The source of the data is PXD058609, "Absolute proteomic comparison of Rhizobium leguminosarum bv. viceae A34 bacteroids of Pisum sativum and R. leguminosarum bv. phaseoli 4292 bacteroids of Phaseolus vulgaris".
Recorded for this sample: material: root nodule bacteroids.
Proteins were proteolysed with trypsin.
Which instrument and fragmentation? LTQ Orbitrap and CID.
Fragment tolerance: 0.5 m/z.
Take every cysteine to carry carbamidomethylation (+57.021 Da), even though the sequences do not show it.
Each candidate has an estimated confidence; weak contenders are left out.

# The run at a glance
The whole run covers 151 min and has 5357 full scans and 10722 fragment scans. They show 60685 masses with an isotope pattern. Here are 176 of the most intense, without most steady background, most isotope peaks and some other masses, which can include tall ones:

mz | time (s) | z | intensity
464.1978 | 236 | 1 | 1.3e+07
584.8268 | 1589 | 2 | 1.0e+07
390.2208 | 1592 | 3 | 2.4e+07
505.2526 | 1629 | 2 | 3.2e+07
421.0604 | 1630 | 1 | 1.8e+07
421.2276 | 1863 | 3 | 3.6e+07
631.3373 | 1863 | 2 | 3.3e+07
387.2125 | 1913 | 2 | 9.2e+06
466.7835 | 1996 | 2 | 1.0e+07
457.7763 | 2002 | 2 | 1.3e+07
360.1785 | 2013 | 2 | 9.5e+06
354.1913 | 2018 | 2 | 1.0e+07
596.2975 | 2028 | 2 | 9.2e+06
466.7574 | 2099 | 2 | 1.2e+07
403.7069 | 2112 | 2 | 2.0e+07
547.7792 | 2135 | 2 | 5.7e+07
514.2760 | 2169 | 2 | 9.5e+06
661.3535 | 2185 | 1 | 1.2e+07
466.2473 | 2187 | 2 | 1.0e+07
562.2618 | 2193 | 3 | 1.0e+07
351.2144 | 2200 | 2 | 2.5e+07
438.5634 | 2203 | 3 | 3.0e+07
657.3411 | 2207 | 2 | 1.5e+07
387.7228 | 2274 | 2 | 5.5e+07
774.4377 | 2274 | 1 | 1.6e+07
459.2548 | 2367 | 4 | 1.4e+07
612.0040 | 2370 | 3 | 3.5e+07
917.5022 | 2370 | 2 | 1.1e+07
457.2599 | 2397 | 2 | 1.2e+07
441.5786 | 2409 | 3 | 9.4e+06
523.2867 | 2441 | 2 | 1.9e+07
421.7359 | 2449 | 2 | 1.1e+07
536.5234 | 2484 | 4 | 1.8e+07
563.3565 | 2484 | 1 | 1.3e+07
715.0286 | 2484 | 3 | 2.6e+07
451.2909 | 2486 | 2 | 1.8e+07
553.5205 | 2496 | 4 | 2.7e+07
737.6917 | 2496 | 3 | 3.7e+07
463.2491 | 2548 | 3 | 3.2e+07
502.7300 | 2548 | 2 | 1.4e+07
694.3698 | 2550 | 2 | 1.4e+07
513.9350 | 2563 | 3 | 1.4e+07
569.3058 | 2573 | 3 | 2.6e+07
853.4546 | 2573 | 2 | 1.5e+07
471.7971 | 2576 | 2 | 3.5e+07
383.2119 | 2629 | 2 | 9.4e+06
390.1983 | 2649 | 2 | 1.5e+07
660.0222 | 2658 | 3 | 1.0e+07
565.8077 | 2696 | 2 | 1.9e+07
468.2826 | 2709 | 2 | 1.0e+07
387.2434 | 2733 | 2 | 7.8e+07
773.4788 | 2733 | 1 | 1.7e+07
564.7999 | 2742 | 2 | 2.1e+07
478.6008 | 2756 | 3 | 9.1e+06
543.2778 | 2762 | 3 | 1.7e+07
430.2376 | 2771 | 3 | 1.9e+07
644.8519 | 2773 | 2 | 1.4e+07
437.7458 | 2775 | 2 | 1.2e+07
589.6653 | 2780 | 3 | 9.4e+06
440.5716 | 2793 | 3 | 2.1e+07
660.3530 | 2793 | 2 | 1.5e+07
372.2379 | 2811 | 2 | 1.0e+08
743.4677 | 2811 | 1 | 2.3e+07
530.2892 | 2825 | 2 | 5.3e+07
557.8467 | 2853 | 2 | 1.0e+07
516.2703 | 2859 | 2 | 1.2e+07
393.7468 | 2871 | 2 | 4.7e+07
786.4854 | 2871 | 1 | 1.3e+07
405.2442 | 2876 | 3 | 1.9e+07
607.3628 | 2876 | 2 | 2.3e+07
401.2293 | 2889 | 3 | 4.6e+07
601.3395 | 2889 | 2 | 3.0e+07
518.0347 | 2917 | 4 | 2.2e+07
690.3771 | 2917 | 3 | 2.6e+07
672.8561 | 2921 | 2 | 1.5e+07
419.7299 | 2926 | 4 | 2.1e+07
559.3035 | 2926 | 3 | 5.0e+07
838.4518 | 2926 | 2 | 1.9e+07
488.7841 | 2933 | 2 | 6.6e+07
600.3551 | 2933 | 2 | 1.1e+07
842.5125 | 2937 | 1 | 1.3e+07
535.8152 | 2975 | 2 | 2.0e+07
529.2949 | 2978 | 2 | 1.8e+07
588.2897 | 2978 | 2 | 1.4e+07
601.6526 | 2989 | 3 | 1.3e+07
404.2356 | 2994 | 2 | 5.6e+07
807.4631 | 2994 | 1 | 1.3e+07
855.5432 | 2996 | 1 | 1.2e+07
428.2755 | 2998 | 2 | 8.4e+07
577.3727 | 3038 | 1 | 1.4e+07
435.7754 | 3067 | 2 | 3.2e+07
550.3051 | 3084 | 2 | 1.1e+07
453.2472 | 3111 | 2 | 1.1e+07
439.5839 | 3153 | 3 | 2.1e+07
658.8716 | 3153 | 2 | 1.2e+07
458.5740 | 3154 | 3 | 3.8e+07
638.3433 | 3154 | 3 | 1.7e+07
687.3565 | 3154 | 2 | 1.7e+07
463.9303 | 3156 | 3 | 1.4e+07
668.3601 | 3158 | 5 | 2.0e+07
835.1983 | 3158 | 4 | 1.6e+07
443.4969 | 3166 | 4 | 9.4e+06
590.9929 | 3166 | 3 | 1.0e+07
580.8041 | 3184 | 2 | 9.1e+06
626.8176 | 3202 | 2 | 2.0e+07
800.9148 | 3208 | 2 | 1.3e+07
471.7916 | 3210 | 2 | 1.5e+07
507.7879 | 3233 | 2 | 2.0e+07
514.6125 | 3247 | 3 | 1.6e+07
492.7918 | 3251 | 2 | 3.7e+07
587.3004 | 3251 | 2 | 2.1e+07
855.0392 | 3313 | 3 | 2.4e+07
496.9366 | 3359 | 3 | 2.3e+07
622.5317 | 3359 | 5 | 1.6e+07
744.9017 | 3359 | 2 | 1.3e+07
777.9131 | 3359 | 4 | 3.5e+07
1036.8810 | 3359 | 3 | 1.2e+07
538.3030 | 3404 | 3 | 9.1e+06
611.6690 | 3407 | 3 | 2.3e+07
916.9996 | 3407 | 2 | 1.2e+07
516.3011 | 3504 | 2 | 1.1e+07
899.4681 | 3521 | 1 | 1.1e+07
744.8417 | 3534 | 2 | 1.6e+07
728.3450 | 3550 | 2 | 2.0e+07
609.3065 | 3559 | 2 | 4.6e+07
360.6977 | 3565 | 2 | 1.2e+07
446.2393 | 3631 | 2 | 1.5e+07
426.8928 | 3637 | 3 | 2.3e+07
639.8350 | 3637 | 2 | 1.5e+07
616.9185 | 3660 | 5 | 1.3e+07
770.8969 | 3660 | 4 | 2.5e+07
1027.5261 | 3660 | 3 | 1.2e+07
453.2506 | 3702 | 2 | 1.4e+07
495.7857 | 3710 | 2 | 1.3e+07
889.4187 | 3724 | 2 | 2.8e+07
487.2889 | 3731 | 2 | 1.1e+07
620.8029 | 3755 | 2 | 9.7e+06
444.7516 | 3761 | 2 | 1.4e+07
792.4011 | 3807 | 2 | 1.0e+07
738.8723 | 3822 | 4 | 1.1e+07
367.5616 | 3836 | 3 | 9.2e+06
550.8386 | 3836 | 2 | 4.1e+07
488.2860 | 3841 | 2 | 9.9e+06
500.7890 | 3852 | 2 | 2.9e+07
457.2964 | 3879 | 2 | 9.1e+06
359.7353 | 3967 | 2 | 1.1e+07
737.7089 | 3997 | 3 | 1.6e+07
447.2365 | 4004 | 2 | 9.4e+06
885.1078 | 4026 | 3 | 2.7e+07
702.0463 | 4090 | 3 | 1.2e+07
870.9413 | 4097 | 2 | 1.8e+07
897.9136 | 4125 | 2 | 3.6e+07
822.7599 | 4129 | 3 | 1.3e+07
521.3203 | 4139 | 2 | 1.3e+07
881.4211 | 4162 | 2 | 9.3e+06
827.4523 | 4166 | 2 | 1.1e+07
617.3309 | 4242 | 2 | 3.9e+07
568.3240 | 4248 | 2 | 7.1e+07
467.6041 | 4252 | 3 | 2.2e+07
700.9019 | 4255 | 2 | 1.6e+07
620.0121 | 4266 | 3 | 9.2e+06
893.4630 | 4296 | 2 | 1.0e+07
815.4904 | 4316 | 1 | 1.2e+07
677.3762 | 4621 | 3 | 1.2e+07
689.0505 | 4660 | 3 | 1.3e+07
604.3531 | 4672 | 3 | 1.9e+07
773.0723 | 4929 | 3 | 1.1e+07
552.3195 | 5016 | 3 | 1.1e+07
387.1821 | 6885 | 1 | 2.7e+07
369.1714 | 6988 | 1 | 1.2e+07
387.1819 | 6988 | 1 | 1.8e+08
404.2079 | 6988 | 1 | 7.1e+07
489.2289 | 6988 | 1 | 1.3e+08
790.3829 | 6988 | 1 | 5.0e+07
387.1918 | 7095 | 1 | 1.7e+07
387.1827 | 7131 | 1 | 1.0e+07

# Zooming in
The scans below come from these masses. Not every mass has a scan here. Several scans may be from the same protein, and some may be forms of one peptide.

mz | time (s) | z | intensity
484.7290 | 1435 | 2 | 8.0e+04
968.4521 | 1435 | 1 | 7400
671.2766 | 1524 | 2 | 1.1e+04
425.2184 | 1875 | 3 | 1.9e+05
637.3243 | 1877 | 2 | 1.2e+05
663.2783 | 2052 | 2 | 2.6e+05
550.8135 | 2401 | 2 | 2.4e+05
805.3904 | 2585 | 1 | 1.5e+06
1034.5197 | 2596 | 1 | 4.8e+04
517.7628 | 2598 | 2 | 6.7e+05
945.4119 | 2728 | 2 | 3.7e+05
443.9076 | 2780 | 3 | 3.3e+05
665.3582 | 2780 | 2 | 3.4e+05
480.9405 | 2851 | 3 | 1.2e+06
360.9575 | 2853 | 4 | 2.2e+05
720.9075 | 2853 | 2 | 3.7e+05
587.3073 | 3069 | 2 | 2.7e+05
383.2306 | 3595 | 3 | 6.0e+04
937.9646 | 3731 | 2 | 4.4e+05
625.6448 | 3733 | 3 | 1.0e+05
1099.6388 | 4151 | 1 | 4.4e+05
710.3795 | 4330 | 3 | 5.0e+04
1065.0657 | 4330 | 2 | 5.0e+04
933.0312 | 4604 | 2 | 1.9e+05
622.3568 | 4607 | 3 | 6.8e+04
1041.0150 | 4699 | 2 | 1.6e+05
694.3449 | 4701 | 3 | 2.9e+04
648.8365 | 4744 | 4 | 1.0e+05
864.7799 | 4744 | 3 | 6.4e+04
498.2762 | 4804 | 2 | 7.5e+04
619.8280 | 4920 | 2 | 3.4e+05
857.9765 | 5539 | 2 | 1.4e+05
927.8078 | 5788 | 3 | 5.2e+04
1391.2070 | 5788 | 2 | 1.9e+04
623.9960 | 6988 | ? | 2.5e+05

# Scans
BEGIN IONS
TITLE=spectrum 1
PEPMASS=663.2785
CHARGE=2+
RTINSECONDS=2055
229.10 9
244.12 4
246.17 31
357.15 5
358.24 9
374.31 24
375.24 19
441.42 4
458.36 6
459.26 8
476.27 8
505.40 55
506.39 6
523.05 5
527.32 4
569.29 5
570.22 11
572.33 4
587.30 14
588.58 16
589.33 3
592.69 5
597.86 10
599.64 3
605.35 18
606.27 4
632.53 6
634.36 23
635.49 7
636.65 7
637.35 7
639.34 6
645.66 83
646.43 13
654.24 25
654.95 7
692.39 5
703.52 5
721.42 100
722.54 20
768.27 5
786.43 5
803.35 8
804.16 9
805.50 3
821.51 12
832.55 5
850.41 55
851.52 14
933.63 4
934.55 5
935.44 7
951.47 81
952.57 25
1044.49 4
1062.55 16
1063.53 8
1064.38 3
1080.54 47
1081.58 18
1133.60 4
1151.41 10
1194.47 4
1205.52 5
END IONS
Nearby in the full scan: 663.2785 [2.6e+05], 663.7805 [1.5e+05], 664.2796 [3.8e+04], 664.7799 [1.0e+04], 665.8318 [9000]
Peptide: MNETESEMQAR
Assignment confidence: secure
Interpreted peaks: 721.42: y6, 951.47: y8, 505.40: y4, 850.41: y7, 1080.54: y9, 246.17: b2 or y2, 654.24: parent-H2O++, 952.57: y8 iso1, 374.31: y3, 634.36: y5, 722.54: y6 iso1, 375.24: b3, 1081.58: y9 iso1, 605.35: b5, 1062.55: y9-H2O or b9-H2O, 851.52: y7 iso1, 587.30: b5-H2O, 821.51: b7, 597.86: y10++, 1151.41: b10, 229.10: b2-NH3, 358.24: b3-NH3, 803.35: b7-H2O, 476.27: b4, 459.26: b4-NH3, 635.49: y5 iso1, 935.44: b8-NH3, 506.39: y4 iso1, 458.36: b4-H2O, 692.39: b6, 703.52: y6-H2O, 832.55: y7-H2O, 357.15: b3-H2O, 933.63: y8-H2O, 1133.60: b10-H2O, 606.27: b5 iso1

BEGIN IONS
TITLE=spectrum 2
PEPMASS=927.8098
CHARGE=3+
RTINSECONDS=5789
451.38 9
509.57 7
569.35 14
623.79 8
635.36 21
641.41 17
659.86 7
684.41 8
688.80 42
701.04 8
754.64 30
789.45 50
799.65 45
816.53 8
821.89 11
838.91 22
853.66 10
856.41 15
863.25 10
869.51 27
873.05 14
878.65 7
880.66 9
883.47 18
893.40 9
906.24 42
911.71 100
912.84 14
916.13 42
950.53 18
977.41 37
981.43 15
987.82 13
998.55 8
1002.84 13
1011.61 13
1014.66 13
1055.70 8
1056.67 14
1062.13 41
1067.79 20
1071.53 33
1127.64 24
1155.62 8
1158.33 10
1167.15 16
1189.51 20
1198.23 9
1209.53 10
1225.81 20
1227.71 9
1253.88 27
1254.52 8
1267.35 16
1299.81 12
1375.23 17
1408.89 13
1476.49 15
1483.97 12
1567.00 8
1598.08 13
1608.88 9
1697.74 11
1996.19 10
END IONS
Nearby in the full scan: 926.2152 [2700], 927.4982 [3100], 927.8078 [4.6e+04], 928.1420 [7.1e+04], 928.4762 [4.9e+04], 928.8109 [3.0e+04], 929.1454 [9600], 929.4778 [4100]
Peptide: LGGAENVLSDSPLSAADVSSFETFIVR
Assignment confidence: probable
Interpreted peaks: 911.71: y7, 799.65: b17++, 1062.13: y20-H2O++, 1071.53: y20++, 754.64: b8, 1253.88: b13, 635.36: y5, 1189.51: b24-H2O++, 1067.79: y9-H2O, 641.41: b7, 912.84: y7 iso1, 1014.66: y19++, 1598.08: b17, 1299.81: y11, 821.89: y15++, 1198.23: b24++, 998.55: y8

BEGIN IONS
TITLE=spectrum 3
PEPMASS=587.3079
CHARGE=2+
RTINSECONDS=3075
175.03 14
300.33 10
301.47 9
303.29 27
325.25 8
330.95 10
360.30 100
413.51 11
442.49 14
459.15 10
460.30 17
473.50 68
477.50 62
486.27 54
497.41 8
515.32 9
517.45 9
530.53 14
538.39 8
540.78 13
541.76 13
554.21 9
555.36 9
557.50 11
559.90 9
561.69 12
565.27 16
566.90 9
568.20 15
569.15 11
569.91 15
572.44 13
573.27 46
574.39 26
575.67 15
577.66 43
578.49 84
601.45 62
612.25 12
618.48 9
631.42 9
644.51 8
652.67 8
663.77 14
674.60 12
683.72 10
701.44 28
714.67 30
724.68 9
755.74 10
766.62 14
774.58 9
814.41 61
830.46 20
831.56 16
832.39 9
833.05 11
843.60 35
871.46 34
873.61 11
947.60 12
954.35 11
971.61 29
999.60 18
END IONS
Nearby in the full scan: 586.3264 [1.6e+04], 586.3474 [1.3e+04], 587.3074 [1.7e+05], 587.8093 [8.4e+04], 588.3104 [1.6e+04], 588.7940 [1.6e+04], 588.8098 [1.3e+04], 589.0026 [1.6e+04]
Peptide: AMQELQLGQR
Assignment confidence: secure
Interpreted peaks: 360.30: y3, 578.49: parent-H2O++, 473.50: y4, 601.45: y5, 814.41: b7, 486.27: y8++, 573.27: b5, 843.60: y7, 871.46: b8, 714.67: y6, 971.61: y8, 701.44: b6, 303.29: y2 or a3, 999.60: b9, 460.30: b4

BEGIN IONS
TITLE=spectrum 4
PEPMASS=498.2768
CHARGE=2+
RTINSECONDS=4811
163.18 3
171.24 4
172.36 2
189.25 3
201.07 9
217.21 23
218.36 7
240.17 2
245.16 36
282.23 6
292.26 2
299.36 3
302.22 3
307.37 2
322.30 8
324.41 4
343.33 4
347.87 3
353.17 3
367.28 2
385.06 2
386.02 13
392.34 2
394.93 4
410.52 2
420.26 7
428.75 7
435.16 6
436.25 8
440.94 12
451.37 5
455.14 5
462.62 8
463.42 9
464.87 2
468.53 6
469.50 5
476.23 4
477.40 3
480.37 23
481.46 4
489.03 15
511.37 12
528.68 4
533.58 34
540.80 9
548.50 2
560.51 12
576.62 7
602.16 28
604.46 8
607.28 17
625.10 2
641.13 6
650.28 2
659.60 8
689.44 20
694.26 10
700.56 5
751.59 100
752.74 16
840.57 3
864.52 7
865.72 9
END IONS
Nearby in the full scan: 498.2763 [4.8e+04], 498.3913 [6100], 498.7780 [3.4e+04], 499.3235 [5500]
Peptide: MLFALLCK
Assignment confidence: secure
Interpreted peaks: 751.59: y6, 245.16: b2, 533.58: y4, 217.21: a2, 689.44: b6, 752.74: y6 iso1, 463.42: b4, 604.46: y5, 420.26: y3, 864.52: y7, 307.37: y2, 392.34: b3

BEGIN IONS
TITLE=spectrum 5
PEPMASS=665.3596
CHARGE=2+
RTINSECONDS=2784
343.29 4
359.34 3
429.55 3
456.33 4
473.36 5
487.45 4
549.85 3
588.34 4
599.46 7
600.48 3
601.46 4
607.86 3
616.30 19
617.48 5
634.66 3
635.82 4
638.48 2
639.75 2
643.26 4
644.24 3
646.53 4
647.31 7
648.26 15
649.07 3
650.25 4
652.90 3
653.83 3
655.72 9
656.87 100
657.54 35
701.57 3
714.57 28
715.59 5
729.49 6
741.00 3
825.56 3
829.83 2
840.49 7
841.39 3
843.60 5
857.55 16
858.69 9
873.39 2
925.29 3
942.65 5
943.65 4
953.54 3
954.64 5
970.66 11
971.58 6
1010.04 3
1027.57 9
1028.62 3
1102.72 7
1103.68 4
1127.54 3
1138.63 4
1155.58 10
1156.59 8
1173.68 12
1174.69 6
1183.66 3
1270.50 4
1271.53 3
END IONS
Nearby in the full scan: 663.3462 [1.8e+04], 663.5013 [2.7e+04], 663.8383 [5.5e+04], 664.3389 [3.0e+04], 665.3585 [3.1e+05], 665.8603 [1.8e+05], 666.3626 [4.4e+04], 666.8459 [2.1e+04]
Relative to scan 3, the neutral mass is about 156.10 Da heavier. The peaks in common include that scan's y4, y5, y6 and y7. Moved by the same mass: that scan's b4 to 616.30 (b5 here), b5 to 729.49 (b6 here), b6 to 857.55 (b7 here), b7 to 970.66 (b8 here), b8 to 1027.57 (b9 here).
Peptide: RAMQELQLGQR
Assignment confidence: secure
Interpreted peaks: 714.57: y6, 616.30: b5, 857.55: b7, 1173.68: y10, 970.66: b8, 1155.58: b10, 858.69: b7 iso1, 1027.57: b9, 1156.59: b10 iso1, 840.49: b7-NH3, 1102.72: y9, 729.49: b6, 1174.69: y10 iso1, 617.48: b5 iso1, 954.64: y8-NH3, 843.60: y7, 715.59: y6 iso1, 473.36: y4, 942.65: a8, 1103.68: y9 iso1, 588.34: a5, 1138.63: b10-NH3, 343.29: y3-NH3, 487.45: b4, 456.33: y4-NH3, 601.46: y5, 1028.62: b9 iso1, 841.39: b7-NH3 iso1, 359.34: b3, 825.56: y7-H2O

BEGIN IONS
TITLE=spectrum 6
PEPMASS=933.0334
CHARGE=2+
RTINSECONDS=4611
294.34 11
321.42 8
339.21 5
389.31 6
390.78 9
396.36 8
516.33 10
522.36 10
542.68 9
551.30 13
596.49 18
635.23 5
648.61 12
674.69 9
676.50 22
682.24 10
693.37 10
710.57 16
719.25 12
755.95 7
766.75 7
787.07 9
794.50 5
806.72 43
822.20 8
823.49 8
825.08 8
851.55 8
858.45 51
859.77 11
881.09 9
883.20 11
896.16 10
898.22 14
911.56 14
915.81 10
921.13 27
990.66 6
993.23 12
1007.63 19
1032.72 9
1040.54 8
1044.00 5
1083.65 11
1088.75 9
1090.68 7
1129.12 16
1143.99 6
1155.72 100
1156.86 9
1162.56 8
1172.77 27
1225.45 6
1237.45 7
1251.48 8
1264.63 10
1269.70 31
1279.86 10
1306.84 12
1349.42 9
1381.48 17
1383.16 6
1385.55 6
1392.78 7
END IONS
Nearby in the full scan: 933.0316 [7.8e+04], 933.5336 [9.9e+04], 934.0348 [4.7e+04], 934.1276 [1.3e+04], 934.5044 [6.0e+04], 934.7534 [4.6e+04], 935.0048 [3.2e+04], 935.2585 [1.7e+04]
Peptide: IAIGQLNPTVGDVAANLAK
Assignment confidence: probable
Interpreted peaks: 1155.72: y12, 858.45: y9, 1269.70: y13, 1007.63: b10, 596.49: b6, 710.57: b7, 516.33: y5, 693.37: b7-NH3, 1156.86: y12 iso1, 1162.56: b12-NH3, 1392.78: a15, 755.95: y15++, 990.66: b10-NH3, 635.23: y13++

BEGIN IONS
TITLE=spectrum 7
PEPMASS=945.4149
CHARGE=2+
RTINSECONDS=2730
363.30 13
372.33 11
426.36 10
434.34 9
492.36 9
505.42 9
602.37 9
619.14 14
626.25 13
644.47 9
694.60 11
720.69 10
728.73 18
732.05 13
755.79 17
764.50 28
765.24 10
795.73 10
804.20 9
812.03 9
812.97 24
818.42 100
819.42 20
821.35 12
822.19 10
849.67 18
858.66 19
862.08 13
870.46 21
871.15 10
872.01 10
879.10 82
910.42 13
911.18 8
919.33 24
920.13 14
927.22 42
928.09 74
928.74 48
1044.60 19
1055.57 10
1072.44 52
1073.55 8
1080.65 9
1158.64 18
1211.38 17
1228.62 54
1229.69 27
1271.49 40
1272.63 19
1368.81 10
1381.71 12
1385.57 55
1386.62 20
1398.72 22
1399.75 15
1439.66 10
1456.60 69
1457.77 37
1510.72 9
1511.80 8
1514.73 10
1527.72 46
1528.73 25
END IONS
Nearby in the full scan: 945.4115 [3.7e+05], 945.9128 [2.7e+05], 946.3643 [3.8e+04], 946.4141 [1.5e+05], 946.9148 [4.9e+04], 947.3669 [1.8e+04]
Peptide: SSSDDGIRPENLNAANDD
Assignment confidence: secure
Interpreted peaks: 818.42: b8, 879.10: b17++, 1456.60: b14, 1385.57: b13, 1228.62: y11, 1072.44: y10, 1527.72: b15, 1271.49: b12, 1457.77: b14 iso1, 764.50: b15++, 1229.69: y11 iso1, 1528.73: b15 iso1, 1398.72: y13, 819.42: b8 iso1, 1386.62: b13 iso1, 1272.63: b12 iso1, 858.66: y16++, 1044.60: b10, 1158.64: b11, 1399.75: y13 iso1, 619.14: y6, 363.30: y3, 1381.71: y13-NH3, 1439.66: b14-NH3, 492.36: b5, 505.42: y5, 1510.72: b15-NH3, 434.34: y4, 1511.80: b15-NH3 iso1, 1073.55: y10 iso1

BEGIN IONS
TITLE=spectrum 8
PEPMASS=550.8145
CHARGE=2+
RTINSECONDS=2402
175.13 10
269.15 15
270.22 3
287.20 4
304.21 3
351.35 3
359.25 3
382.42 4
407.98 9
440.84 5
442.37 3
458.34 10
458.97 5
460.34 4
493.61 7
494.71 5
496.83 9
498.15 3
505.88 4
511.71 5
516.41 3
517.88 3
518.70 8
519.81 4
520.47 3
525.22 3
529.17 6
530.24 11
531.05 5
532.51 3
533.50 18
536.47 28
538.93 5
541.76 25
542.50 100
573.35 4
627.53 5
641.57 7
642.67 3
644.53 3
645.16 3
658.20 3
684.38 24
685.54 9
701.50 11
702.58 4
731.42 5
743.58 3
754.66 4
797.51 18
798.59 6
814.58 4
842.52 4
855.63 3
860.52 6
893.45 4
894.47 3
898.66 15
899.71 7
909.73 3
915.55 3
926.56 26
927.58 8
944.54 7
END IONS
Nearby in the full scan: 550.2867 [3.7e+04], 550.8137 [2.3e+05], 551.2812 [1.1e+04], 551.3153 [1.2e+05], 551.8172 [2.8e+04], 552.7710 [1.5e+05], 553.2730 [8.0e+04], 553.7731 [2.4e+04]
Peptide: NATIGALRER
Assignment confidence: secure
Interpreted peaks: 926.56: b9, 541.76: parent-H2O++, 684.38: y6-NH3, 797.51: b8, 269.15: b3-H2O, 898.66: y8-NH3 or a9, 701.50: y6, 458.34: y8++, 175.13: y1, 407.98: y7++, 685.54: y6-NH3 iso1, 927.58: b9 iso1, 798.59: b8 iso1, 814.58: y7, 460.34: y3, 573.35: y4, 702.58: y6 iso1, 304.21: y2, 442.37: y3-H2O, 915.55: y8

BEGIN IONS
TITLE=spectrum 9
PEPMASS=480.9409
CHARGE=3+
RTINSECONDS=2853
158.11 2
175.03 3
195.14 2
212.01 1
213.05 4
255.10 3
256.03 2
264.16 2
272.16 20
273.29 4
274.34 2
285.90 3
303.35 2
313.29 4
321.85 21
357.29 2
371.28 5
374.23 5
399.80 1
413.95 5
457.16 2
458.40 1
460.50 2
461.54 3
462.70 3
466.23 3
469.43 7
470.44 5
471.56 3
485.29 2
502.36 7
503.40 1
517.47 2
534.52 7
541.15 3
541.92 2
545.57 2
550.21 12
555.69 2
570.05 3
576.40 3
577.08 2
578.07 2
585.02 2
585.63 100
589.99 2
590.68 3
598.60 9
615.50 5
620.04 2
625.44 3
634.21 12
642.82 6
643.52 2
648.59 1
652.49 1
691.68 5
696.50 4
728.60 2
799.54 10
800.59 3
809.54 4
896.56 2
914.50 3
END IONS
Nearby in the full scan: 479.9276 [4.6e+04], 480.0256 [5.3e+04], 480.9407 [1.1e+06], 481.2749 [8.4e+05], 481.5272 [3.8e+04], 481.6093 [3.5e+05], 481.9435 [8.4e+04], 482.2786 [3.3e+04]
Peptide: RDVRDALIQAGAR
Assignment confidence: secure
Interpreted peaks: 585.63: y11++, 321.85: b5++, 272.16: b2, 634.21: b12++ or y12-H2O++, 799.54: y8, 598.60: b11++, 502.36: y5, 534.52: b9++, 615.50: y6, 374.23: y4, 413.95: b7++, 371.28: b3, 914.50: y9, 570.05: b10++, 800.59: y8 iso1, 896.56: y9-H2O, 728.60: y7, 485.29: y5-NH3, 503.40: y5 iso1

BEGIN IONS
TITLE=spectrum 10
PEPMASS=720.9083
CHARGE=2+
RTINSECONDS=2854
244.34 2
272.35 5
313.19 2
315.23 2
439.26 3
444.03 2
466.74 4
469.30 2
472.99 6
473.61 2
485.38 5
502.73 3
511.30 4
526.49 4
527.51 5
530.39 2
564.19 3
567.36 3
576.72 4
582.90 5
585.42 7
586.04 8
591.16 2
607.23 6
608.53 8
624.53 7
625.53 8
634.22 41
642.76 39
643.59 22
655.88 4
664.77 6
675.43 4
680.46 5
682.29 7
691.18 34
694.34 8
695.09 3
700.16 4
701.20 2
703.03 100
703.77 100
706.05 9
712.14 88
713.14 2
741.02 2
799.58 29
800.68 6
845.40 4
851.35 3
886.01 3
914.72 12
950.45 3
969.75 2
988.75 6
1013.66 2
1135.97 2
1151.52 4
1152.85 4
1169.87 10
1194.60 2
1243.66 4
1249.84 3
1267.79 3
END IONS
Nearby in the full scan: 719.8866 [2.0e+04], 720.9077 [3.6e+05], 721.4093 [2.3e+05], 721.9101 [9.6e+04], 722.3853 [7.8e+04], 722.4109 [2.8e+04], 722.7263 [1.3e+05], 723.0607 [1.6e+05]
The same neutral mass as scan 9, at another charge and at about the same time. The peaks in common include scan 9's b2, y8 and y9.
Peptide: RDVRDALIQAGAR
Assignment confidence: secure
Interpreted peaks: 712.14: parent-H2O++, 634.22: b12++ or y12-H2O++, 642.76: b5 or y12++, 799.58: y8, 914.72: y9, 1169.87: y11, 625.53: b5-NH3, 624.53: b5-H2O, 800.68: y8 iso1, 485.38: y5-NH3, 272.35: b2, 527.51: b4, 1152.85: y11-NH3, 1267.79: y12-NH3, 1249.84: b12-NH3, 244.34: a2

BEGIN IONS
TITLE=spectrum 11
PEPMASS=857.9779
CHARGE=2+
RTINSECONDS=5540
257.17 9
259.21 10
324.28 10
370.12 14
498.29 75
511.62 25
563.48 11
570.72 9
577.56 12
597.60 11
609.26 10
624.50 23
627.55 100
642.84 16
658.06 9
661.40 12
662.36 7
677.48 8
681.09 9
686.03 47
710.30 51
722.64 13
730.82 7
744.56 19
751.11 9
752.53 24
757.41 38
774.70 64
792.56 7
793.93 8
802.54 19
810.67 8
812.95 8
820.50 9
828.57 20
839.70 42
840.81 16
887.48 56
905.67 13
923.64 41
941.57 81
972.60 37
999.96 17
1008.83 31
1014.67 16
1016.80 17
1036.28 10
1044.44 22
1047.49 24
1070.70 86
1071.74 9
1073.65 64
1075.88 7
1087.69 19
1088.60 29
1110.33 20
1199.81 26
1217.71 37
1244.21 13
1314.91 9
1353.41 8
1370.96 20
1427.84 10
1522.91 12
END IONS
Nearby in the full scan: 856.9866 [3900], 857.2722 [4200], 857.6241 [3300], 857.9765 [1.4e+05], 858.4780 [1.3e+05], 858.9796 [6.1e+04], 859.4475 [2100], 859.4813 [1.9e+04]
Peptide: GLTEAGIGELFEPIIR
Assignment confidence: secure
Interpreted peaks: 627.55: y5, 1070.70: b11-H2O, 941.57: b10, 498.29: y4, 1073.65: y9, 774.70: y6, 887.48: y7, 923.64: b10-H2O, 1217.71: b12, 1088.60: b11, 1199.81: b12-H2O, 624.50: b7-H2O, 828.57: b9, 1016.80: y8, 722.64: y13++, 1522.91: b15-H2O, 1427.84: b14, 658.06: y12++, 1071.74: b11-H2O iso1, 1314.91: y12 or b13, 810.67: b9-H2O

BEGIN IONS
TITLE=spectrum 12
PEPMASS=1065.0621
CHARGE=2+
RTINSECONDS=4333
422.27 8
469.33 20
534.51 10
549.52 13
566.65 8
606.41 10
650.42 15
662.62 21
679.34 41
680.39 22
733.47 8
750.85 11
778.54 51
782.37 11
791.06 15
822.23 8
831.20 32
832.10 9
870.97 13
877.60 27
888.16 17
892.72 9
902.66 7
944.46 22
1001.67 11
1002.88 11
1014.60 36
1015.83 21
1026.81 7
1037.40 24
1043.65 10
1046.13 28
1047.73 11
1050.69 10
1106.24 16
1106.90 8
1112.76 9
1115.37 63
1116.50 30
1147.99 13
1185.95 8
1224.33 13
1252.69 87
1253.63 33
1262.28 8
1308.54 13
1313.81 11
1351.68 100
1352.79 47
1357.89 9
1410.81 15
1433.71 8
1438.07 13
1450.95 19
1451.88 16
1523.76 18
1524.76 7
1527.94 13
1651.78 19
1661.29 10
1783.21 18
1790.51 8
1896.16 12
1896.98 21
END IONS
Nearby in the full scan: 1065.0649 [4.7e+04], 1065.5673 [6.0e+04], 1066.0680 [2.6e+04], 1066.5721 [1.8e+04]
Peptide: [Gln->pyro-Glu]-QSGVNPIVVHGGGPQIGAMLSK
Assignment confidence: secure
Interpreted peaks: 1351.68: y14, 1252.69: y13, 1115.37: y12, 778.54: b8, 1352.79: y14 iso1, 679.34: b7, 1014.60: b10, 1253.63: y13 iso1, 831.20: y17++, 1116.50: y12 iso1, 877.60: b9, 944.46: y9, 680.39: b7 iso1, 469.33: b5, 1450.95: y15, 1651.78: b18, 1523.76: b16, 888.16: y18++, 1451.88: y15 iso1, 791.06: b17++, 1410.81: b15, 549.52: y5 or y12-H2O++, 1896.16: b20, 1001.67: y10, 606.41: y6, 1043.65: a11, 1433.71: y15-NH3, 822.23: y17-H2O++, 1524.76: b16 iso1

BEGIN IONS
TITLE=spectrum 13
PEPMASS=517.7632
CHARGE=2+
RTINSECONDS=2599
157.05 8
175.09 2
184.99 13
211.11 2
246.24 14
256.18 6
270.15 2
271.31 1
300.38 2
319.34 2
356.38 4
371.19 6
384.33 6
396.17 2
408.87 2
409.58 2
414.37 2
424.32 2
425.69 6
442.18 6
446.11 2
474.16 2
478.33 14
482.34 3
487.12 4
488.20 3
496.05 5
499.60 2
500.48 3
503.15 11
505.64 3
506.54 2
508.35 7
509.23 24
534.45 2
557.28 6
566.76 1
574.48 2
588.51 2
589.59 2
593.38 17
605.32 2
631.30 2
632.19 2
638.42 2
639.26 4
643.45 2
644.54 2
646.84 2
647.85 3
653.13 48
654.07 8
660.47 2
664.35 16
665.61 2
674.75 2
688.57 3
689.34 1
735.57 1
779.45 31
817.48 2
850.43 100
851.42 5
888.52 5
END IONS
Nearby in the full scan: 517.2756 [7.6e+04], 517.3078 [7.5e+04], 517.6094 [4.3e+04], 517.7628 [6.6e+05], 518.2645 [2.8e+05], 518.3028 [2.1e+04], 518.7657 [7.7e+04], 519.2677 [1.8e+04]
Peptide: ALADADPYAK
Assignment confidence: secure
Interpreted peaks: 850.43: y8, 779.45: y7, 593.38: y5, 664.35: y6, 478.33: y4, 184.99: b2, 157.05: a2, 256.18: b3, 442.18: b5, 371.19: b4, 425.69: y8++, 557.28: b6, 888.52: b9, 851.42: y8 iso1, 482.34: y9++, 424.32: b5-H2O

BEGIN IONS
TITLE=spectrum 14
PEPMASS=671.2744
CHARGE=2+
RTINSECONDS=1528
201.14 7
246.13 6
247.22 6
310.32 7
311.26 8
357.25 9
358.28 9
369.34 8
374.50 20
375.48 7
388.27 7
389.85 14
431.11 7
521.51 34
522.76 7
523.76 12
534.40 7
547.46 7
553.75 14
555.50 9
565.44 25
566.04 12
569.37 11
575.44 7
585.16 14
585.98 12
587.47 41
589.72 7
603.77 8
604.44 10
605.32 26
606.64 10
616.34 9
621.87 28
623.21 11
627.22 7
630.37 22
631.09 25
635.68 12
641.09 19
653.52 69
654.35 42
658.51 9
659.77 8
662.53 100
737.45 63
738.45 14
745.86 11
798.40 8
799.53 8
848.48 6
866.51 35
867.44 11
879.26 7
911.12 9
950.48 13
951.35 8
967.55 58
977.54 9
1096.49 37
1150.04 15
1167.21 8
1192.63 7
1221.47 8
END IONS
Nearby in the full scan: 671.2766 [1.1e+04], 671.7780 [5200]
Relative to scan 1, this peptide measures about 15.99 Da heavier. The peaks in common include that scan's b5. Moved by the same mass: that scan's y4 to 521.51, y6 to 737.45, y7 to 866.51, y8 to 967.55.
Peptide: MNETESEM[Oxidation]QAR
Assignment confidence: secure
Interpreted peaks: 662.53: parent-H2O++, 737.45: y6, 967.55: y8, 1096.49: y9 or b9, 866.51: y7, 521.51: y4, 605.32: b5, 738.45: y6 iso1, 950.48: b8-H2O or y8-NH3, 867.44: y7 iso1, 358.28: b3-NH3, 357.25: b3-H2O or y3-NH3, 369.34: y6++, 1192.63: y10-H2O, 848.48: y7-H2O

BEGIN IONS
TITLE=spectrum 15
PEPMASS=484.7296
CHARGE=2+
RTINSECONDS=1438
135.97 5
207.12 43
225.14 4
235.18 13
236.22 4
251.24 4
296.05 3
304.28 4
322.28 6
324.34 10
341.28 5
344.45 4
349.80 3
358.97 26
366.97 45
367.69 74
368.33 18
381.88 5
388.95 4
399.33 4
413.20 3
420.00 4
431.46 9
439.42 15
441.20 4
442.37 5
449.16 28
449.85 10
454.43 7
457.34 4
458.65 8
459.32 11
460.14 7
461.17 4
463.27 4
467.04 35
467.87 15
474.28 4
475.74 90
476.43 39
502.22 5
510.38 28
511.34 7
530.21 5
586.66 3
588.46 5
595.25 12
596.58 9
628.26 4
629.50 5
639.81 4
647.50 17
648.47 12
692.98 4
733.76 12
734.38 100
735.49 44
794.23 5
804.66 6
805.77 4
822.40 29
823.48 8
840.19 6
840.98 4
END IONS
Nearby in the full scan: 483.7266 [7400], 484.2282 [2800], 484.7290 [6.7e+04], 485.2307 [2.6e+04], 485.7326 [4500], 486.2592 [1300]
Peptide: AYSHAYEK
Assignment confidence: secure
Interpreted peaks: 734.38: y6, 475.74: parent-H2O++, 367.69: y6++, 735.49: y6 iso1, 207.12: a2, 822.40: b7, 510.38: y4, 358.97: y6-H2O++, 647.50: y5, 439.42: y3, 235.18: b2, 459.32: b4, 324.34: y5++, 823.48: b7 iso1, 511.34: y4 iso1, 322.28: b3, 629.50: y5-H2O, 304.28: b3-H2O, 441.20: b4-H2O

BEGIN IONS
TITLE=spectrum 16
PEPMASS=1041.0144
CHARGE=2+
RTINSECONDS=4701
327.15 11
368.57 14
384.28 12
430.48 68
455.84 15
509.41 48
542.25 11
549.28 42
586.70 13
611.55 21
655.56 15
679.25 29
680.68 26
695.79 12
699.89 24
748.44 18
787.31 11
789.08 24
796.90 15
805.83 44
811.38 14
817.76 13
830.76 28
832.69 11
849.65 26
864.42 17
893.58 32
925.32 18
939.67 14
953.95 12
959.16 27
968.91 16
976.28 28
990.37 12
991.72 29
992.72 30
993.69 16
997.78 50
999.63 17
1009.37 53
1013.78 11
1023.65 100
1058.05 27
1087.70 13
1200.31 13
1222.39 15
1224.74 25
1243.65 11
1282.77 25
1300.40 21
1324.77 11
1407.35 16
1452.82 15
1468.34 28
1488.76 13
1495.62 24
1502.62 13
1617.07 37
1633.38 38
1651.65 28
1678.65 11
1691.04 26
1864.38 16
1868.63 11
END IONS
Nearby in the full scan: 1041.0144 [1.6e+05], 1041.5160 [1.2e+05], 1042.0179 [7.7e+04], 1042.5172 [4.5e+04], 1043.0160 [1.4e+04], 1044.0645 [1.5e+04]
Peptide: GMGGLYTTGAVENLMGVPGTR
Assignment confidence: probable
Interpreted peaks: 430.48: y4, 830.76: y8, 680.68: b7, 586.70: y6, 1243.65: y12

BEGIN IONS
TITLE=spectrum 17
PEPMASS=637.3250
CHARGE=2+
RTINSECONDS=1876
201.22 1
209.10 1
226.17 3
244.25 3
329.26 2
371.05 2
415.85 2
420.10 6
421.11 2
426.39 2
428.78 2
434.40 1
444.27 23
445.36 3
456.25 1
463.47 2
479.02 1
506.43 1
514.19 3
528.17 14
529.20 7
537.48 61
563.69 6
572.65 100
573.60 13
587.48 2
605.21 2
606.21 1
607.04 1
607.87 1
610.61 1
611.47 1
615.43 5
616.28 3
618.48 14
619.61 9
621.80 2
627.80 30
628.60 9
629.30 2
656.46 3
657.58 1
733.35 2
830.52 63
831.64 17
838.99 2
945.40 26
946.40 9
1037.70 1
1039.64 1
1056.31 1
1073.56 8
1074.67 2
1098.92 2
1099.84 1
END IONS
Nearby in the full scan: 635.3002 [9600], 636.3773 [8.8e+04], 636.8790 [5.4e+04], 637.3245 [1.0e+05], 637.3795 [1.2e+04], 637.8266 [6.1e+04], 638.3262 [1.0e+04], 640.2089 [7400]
Peptide: TVKDPDSNIER
Assignment confidence: secure
Interpreted peaks: 830.52: y7, 537.48: y9++, 945.40: y8, 444.27: b4, 831.64: y7 iso1, 618.48: y5, 528.17: y9-H2O++, 946.40: y8 iso1, 1073.56: y9, 514.19: y4-NH3, 445.36: b4 iso1, 656.46: b6, 733.35: y6, 415.85: y7++, 1074.67: y9 iso1, 657.58: b6 iso1

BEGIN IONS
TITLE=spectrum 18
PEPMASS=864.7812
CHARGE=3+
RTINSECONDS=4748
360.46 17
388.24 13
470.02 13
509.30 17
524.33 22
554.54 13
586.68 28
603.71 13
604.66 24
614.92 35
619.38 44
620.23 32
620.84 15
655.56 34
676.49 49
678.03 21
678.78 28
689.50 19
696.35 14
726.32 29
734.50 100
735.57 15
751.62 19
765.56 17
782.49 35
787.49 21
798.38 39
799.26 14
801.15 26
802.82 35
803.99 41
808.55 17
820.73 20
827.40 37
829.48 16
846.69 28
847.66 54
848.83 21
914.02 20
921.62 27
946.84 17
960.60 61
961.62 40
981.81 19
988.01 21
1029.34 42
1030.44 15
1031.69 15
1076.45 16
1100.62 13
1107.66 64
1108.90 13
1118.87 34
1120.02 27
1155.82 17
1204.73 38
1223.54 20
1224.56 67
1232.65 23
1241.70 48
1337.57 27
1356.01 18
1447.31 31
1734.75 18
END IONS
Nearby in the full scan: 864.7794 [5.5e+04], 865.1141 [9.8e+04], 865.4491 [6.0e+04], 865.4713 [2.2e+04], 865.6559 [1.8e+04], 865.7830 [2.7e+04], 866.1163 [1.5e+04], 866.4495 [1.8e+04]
Peptide: ALGGIRDMGGTPDLMFIIDTNKEK
Assignment confidence: probable
Interpreted peaks: 734.50: y6, 1107.66: y9, 960.60: y8, 847.66: y7, 676.49: y11++, 1241.70: b13, 619.38: y5, 961.62: y8 iso1, 1204.73: y22++, 782.49: y13++, 678.03: b14++, 848.83: y7 iso1, 765.56: y20+++, 829.48: y7-H2O, 735.57: y6 iso1, 554.54: y9++

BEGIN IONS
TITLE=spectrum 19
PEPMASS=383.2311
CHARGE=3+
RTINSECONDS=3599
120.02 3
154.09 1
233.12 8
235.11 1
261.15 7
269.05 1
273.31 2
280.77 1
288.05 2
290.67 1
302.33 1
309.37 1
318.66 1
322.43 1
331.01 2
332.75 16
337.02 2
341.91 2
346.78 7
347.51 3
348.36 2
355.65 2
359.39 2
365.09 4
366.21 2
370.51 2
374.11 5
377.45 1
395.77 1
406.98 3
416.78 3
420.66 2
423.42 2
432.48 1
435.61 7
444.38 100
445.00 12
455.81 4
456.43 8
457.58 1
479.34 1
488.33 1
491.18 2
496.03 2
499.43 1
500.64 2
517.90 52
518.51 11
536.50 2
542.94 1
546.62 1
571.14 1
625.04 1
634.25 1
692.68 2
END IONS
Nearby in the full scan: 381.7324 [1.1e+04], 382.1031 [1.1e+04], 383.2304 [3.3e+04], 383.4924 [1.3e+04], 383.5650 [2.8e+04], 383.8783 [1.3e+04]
Peptide: none found

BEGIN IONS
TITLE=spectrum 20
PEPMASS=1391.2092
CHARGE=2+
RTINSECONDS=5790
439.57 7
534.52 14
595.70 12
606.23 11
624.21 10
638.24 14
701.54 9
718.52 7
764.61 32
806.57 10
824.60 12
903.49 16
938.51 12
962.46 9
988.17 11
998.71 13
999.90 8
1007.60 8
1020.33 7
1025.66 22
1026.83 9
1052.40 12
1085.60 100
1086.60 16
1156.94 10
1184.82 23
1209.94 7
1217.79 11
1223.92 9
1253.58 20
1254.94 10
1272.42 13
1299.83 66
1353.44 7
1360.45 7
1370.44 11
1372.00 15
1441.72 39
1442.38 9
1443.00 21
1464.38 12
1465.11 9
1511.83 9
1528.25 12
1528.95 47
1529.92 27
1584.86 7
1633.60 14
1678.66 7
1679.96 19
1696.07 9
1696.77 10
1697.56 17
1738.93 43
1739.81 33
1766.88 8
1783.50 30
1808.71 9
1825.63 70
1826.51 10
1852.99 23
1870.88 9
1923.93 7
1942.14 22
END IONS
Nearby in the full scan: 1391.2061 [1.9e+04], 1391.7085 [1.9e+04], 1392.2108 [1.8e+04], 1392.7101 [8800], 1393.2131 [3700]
The same neutral mass as scan 2, at another charge and at about the same time. Shared peaks include that scan's b13, y8 and y11.
Peptide: LGGAENVLSDSPLSAADVSSFETFIVR
Assignment confidence: probable
Interpreted peaks: 1085.60: y9, 1825.63: y17, 1299.83: y11, 1528.95: y14, 1738.93: y16, 1441.72: y13, 1739.81: y16 iso1, 764.61: y6, 1529.92: y14 iso1, 1852.99: b20-H2O, 1184.82: y10, 1025.66: b11-H2O, 1253.58: b13, 1679.96: b18-NH3, 1086.60: y9 iso1, 534.52: y4, 998.71: y8, 938.51: b10-H2O, 824.60: b9-NH3, 624.21: b7-NH3, 1826.51: y17 iso1, 1696.77: b18, 1870.88: b20, 1026.83: b11-H2O iso1, 1511.83: y14-NH3, 999.90: y8 iso1, 1766.88: b19-NH3, 1923.93: y18-NH3, 1678.66: b18-H2O

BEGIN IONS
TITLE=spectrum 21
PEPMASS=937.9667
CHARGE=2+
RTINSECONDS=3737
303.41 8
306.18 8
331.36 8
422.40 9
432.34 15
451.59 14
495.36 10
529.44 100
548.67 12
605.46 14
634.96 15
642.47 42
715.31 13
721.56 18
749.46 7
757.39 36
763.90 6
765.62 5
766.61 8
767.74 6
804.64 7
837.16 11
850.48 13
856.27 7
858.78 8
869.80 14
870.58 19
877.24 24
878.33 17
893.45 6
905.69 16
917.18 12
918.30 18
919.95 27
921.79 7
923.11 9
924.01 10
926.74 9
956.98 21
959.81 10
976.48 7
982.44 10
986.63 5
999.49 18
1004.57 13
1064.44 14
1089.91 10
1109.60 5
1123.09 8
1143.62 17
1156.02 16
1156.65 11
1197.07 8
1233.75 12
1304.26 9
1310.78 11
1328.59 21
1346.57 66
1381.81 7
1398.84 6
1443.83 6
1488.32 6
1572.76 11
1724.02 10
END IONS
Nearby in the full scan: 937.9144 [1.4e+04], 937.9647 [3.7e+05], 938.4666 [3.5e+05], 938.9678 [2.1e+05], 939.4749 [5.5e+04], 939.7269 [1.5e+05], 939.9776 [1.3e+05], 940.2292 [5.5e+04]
Peptide: VGVMAIDETTTDIPEQR
Assignment confidence: secure
Interpreted peaks: 529.44: y4, 1346.57: b13, 642.47: y5, 757.39: y6, 1328.59: b13-H2O, 999.49: b10-H2O, 432.34: y3, 1233.75: b12, 1572.76: b15, 959.81: y8, 303.41: y2, 1443.83: b14

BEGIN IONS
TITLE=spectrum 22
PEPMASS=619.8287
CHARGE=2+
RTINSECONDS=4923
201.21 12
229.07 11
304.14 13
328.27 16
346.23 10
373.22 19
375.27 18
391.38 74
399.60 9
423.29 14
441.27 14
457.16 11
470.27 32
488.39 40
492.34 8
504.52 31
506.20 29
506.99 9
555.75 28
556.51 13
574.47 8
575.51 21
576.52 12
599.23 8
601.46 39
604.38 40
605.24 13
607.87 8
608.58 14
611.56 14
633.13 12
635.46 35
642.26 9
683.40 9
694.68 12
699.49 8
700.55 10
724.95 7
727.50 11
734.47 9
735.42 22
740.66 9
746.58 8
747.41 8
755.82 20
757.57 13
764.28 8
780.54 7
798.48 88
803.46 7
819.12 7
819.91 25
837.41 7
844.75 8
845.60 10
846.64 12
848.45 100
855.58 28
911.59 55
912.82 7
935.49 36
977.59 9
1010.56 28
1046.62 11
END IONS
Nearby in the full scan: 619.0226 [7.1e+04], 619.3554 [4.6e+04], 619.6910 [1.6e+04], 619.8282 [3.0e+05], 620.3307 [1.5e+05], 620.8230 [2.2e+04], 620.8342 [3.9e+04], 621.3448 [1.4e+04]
Peptide: DIVLYMLSER
Assignment confidence: secure
Interpreted peaks: 848.45: b7, 798.48: y6, 391.38: y3, 911.59: y7, 604.38: b5, 935.49: b8, 635.46: y5, 504.52: y4, 1010.56: y8, 735.42: b6, 373.22: y3-H2O, 328.27: b3, 441.27: b4, 423.29: b4-H2O, 304.14: y2, 605.24: b5 iso1, 201.21: a2, 1046.62: b9-H2O, 229.07: b2, 780.54: y6-H2O

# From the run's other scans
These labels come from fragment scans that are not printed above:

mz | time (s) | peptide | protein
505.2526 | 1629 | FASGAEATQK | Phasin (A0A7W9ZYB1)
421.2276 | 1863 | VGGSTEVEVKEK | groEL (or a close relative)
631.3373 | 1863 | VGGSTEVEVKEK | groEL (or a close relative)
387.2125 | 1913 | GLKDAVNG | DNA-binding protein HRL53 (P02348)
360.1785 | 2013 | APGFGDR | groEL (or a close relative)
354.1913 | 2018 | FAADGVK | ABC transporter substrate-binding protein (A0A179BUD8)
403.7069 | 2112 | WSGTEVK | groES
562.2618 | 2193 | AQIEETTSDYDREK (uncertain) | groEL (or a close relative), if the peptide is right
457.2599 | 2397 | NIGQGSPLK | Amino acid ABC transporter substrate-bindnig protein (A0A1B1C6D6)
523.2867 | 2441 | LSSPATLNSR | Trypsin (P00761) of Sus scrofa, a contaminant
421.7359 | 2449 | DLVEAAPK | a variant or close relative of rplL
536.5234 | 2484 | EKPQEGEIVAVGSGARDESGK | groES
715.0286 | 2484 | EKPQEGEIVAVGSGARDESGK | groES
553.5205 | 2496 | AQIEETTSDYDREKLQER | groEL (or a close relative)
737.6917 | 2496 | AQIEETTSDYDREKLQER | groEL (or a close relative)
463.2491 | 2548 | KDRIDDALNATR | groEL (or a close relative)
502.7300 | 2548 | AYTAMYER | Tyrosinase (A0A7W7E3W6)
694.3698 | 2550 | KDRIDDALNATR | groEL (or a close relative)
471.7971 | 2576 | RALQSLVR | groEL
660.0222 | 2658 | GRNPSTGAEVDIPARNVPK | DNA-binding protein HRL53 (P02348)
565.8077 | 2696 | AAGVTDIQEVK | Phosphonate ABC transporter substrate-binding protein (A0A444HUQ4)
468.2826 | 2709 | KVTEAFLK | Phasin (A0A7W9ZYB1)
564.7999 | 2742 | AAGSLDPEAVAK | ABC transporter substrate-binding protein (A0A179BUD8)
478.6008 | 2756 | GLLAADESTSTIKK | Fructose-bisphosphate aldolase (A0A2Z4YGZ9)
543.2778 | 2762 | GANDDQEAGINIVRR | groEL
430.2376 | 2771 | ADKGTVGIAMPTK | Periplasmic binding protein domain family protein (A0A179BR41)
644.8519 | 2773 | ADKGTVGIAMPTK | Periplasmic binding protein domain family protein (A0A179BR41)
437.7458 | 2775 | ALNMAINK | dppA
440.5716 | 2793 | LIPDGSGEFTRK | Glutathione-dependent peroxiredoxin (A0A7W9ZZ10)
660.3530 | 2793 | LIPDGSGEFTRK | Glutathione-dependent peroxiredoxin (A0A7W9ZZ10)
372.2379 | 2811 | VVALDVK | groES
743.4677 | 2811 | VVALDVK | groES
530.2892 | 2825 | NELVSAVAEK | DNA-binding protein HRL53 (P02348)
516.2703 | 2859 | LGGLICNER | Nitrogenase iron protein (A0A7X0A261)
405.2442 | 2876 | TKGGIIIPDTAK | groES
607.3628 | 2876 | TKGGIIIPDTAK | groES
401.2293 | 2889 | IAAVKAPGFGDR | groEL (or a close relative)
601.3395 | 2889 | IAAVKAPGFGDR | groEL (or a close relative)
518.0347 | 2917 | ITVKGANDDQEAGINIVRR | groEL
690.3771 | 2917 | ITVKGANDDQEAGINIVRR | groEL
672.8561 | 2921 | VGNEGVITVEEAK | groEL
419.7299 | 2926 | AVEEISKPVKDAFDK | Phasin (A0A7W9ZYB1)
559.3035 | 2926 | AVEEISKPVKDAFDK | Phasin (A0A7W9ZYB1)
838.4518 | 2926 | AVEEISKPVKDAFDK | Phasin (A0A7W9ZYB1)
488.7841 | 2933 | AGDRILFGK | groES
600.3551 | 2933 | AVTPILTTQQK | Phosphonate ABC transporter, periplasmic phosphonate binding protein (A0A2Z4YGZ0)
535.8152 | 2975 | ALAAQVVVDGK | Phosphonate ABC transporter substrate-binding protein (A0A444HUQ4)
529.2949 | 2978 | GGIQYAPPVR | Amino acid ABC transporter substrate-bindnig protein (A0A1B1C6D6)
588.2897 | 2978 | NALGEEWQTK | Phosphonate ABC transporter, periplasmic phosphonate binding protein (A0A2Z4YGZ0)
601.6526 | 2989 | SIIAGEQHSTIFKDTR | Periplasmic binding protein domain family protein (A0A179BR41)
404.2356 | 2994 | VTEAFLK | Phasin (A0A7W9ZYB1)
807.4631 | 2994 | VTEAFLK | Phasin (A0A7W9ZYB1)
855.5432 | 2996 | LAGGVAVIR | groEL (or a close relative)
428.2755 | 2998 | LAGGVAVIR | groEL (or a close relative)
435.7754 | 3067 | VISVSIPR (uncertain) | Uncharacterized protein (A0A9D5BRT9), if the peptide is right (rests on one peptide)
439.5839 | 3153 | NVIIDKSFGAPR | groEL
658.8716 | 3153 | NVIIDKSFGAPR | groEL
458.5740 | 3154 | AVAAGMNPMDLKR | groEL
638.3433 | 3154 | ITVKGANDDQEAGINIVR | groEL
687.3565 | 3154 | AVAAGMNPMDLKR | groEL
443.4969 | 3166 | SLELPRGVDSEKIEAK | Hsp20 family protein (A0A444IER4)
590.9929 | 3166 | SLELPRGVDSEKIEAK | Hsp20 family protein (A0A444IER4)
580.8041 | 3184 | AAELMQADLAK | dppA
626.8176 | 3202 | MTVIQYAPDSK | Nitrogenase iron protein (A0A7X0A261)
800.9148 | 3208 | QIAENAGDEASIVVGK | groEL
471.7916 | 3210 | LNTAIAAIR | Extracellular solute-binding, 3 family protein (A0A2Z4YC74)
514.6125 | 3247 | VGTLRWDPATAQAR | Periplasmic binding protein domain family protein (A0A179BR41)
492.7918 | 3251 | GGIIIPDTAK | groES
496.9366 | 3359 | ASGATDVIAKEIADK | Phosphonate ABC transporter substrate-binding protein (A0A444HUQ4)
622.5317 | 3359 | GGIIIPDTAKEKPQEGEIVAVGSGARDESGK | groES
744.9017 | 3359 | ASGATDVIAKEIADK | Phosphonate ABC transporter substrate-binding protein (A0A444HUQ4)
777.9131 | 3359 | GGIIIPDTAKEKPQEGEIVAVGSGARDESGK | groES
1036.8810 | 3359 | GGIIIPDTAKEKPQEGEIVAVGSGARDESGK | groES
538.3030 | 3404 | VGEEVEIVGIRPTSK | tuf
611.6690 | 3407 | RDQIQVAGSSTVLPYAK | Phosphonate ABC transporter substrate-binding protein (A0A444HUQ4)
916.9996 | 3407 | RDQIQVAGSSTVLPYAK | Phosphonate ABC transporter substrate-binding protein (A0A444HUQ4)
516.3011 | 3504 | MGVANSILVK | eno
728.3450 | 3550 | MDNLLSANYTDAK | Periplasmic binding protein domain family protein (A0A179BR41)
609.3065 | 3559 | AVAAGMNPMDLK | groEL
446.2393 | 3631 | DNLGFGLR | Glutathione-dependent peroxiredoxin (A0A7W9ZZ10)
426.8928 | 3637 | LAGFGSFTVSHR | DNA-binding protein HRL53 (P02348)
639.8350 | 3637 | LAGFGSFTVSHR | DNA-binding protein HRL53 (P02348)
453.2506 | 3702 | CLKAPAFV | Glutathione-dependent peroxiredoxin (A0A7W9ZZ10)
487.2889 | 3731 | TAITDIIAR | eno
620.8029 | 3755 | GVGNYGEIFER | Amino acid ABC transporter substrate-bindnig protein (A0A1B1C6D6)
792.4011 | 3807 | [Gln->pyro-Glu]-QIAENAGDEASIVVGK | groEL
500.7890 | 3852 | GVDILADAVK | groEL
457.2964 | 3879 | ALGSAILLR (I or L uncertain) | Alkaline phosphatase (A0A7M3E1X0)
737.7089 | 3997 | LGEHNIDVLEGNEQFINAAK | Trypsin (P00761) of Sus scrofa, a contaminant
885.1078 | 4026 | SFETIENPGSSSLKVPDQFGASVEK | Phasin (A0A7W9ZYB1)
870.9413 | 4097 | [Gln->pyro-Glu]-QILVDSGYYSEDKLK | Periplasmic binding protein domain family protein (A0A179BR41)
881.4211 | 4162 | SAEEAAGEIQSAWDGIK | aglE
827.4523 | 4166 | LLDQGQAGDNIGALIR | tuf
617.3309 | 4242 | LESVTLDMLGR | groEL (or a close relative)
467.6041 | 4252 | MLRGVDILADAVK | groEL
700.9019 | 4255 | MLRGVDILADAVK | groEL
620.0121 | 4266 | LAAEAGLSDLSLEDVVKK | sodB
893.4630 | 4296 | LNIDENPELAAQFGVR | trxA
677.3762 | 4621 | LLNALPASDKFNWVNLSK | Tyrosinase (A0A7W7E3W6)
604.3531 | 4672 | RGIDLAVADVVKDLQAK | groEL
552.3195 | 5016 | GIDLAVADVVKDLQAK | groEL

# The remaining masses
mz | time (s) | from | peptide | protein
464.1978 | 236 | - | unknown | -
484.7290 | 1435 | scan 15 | AYSHAYEK | Uncharacterized protein (A0A7W6YVV6)
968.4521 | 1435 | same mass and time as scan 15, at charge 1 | AYSHAYEK | Uncharacterized protein (A0A7W6YVV6)
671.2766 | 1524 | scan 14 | MNETESEM[Oxidation]QAR | argB
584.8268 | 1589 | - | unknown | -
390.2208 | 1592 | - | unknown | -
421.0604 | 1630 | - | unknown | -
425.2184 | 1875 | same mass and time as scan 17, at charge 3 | TVKDPDSNIER | argB
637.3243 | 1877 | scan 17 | TVKDPDSNIER | argB
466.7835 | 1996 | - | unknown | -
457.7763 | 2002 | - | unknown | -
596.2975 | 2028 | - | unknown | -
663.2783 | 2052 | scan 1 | MNETESEMQAR | argB
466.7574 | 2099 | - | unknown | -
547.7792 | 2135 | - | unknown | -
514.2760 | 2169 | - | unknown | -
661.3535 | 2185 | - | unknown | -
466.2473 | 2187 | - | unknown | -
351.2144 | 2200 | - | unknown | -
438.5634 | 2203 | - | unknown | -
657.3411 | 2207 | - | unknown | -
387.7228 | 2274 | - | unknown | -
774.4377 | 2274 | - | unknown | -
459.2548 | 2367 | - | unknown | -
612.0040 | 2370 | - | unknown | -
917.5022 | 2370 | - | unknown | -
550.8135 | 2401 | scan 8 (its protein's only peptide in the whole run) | NATIGALRER | Cysteine desulfurase (A0ABD7PRU7) (rests on one peptide)
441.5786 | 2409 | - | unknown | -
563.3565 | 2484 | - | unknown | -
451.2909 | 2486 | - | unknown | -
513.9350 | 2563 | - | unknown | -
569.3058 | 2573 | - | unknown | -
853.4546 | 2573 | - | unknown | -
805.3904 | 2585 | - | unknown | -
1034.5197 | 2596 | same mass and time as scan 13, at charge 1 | ALADADPYAK | YCII-related domain-containing protein (A0A154IM21)
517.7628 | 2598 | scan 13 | ALADADPYAK | YCII-related domain-containing protein (A0A154IM21)
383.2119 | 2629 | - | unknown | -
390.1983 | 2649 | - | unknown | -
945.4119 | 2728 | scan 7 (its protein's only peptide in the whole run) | SSSDDGIRPENLNAANDD | Helix-turn-helix family protein (A0A2Z4YLE1) (rests on one peptide)
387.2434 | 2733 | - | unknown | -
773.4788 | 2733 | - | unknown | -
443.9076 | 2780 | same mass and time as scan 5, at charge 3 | RAMQELQLGQR | Cytochrome P450 (A0A7X0DW42)
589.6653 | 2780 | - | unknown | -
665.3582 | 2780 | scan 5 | RAMQELQLGQR | Cytochrome P450 (A0A7X0DW42)
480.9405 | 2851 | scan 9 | RDVRDALIQAGAR | Uncharacterized protein (A0A7W6YVV6)
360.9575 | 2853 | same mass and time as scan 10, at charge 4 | RDVRDALIQAGAR | Uncharacterized protein (A0A7W6YVV6)
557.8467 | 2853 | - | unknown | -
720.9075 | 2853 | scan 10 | RDVRDALIQAGAR | Uncharacterized protein (A0A7W6YVV6)
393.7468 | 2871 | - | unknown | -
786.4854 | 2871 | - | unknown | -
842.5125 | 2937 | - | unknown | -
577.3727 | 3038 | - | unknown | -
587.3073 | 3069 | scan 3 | AMQELQLGQR | Cytochrome P450 (A0A7X0DW42)
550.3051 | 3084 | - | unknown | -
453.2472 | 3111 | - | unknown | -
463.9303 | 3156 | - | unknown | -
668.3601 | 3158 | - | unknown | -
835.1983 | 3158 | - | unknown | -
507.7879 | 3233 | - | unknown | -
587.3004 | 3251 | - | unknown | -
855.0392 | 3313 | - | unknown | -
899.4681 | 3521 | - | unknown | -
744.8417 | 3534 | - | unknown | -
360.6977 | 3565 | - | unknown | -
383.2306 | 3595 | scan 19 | unknown | -
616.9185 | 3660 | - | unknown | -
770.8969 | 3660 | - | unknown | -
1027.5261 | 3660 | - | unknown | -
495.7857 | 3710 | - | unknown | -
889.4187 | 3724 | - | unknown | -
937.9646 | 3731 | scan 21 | VGVMAIDETTTDIPEQR | Uncharacterized protein (A0A7W6YVV6)
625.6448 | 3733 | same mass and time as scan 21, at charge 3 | VGVMAIDETTTDIPEQR | Uncharacterized protein (A0A7W6YVV6)
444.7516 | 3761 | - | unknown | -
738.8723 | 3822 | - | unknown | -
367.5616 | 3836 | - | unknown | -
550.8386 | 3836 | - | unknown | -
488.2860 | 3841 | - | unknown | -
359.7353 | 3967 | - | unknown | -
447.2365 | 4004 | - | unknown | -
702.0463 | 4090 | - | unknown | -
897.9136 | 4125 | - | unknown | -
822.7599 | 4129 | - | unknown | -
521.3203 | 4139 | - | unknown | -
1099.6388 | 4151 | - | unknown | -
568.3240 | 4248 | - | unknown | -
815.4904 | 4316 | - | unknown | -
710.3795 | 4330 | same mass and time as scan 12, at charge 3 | [Gln->pyro-Glu]-QSGVNPIVVHGGGPQIGAMLSK | argB
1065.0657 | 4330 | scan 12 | [Gln->pyro-Glu]-QSGVNPIVVHGGGPQIGAMLSK | argB
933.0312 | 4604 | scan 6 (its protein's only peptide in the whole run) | IAIGQLNPTVGDVAANLAK | nadE (rests on one peptide)
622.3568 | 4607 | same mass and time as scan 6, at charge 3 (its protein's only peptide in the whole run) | IAIGQLNPTVGDVAANLAK | nadE (rests on one peptide)
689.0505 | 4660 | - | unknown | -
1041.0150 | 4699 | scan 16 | GMGGLYTTGAVENLMGVPGTR | Uncharacterized protein (A0A7W6YVV6)
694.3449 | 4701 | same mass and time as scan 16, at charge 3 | GMGGLYTTGAVENLMGVPGTR | Uncharacterized protein (A0A7W6YVV6)
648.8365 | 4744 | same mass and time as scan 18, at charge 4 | ALGGIRDMGGTPDLMFIIDTNKEK | rpsB
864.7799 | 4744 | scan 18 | ALGGIRDMGGTPDLMFIIDTNKEK | rpsB
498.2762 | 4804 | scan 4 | MLFALLCK | YCII-related domain-containing protein (A0A154IM21)
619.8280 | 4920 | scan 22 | DIVLYMLSER | Uncharacterized protein (A0A7W6YVV6)
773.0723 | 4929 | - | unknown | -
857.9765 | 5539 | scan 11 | GLTEAGIGELFEPIIR | Cytochrome P450 (A0A7X0DW42)
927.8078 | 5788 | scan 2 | LGGAENVLSDSPLSAADVSSFETFIVR | Uncharacterized protein (A0A7W6YVV6)
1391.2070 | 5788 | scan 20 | LGGAENVLSDSPLSAADVSSFETFIVR | Uncharacterized protein (A0A7W6YVV6)
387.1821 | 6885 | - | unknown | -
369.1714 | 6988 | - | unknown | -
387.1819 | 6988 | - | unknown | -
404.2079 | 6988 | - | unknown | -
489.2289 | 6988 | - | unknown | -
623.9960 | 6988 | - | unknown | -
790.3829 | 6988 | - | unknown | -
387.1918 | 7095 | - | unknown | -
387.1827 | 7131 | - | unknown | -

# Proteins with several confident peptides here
- Scans 1, 12, 14 and 17: 3 peptides of Acetylglutamate kinase (argB, A0A2Z4YLQ3). These scans cover residues 41-51, 95-116 and 180-190 of its 335 residues.
- Scans 2, 9, 10, 15, 16, 20, 21 and 22: 6 peptides of Uncharacterized protein (GGE66_006866, A0A7W6YVV6). These scans cover residues 24-50, 89-128, 167-187 and 220-227 of its 304 residues.
- Scans 3, 5 and 11: 3 peptides of Cytochrome P450 (GGE66_006432, A0A7X0DW42). These scans cover residues 118-133 and 325-335 of its 445 residues.
- Scans 4 and 13: 2 peptides of YCII-related domain-containing protein (A4A59_01830, A0A154IM21). These scans cover residues 1-8 and 67-76 of its 97 residues.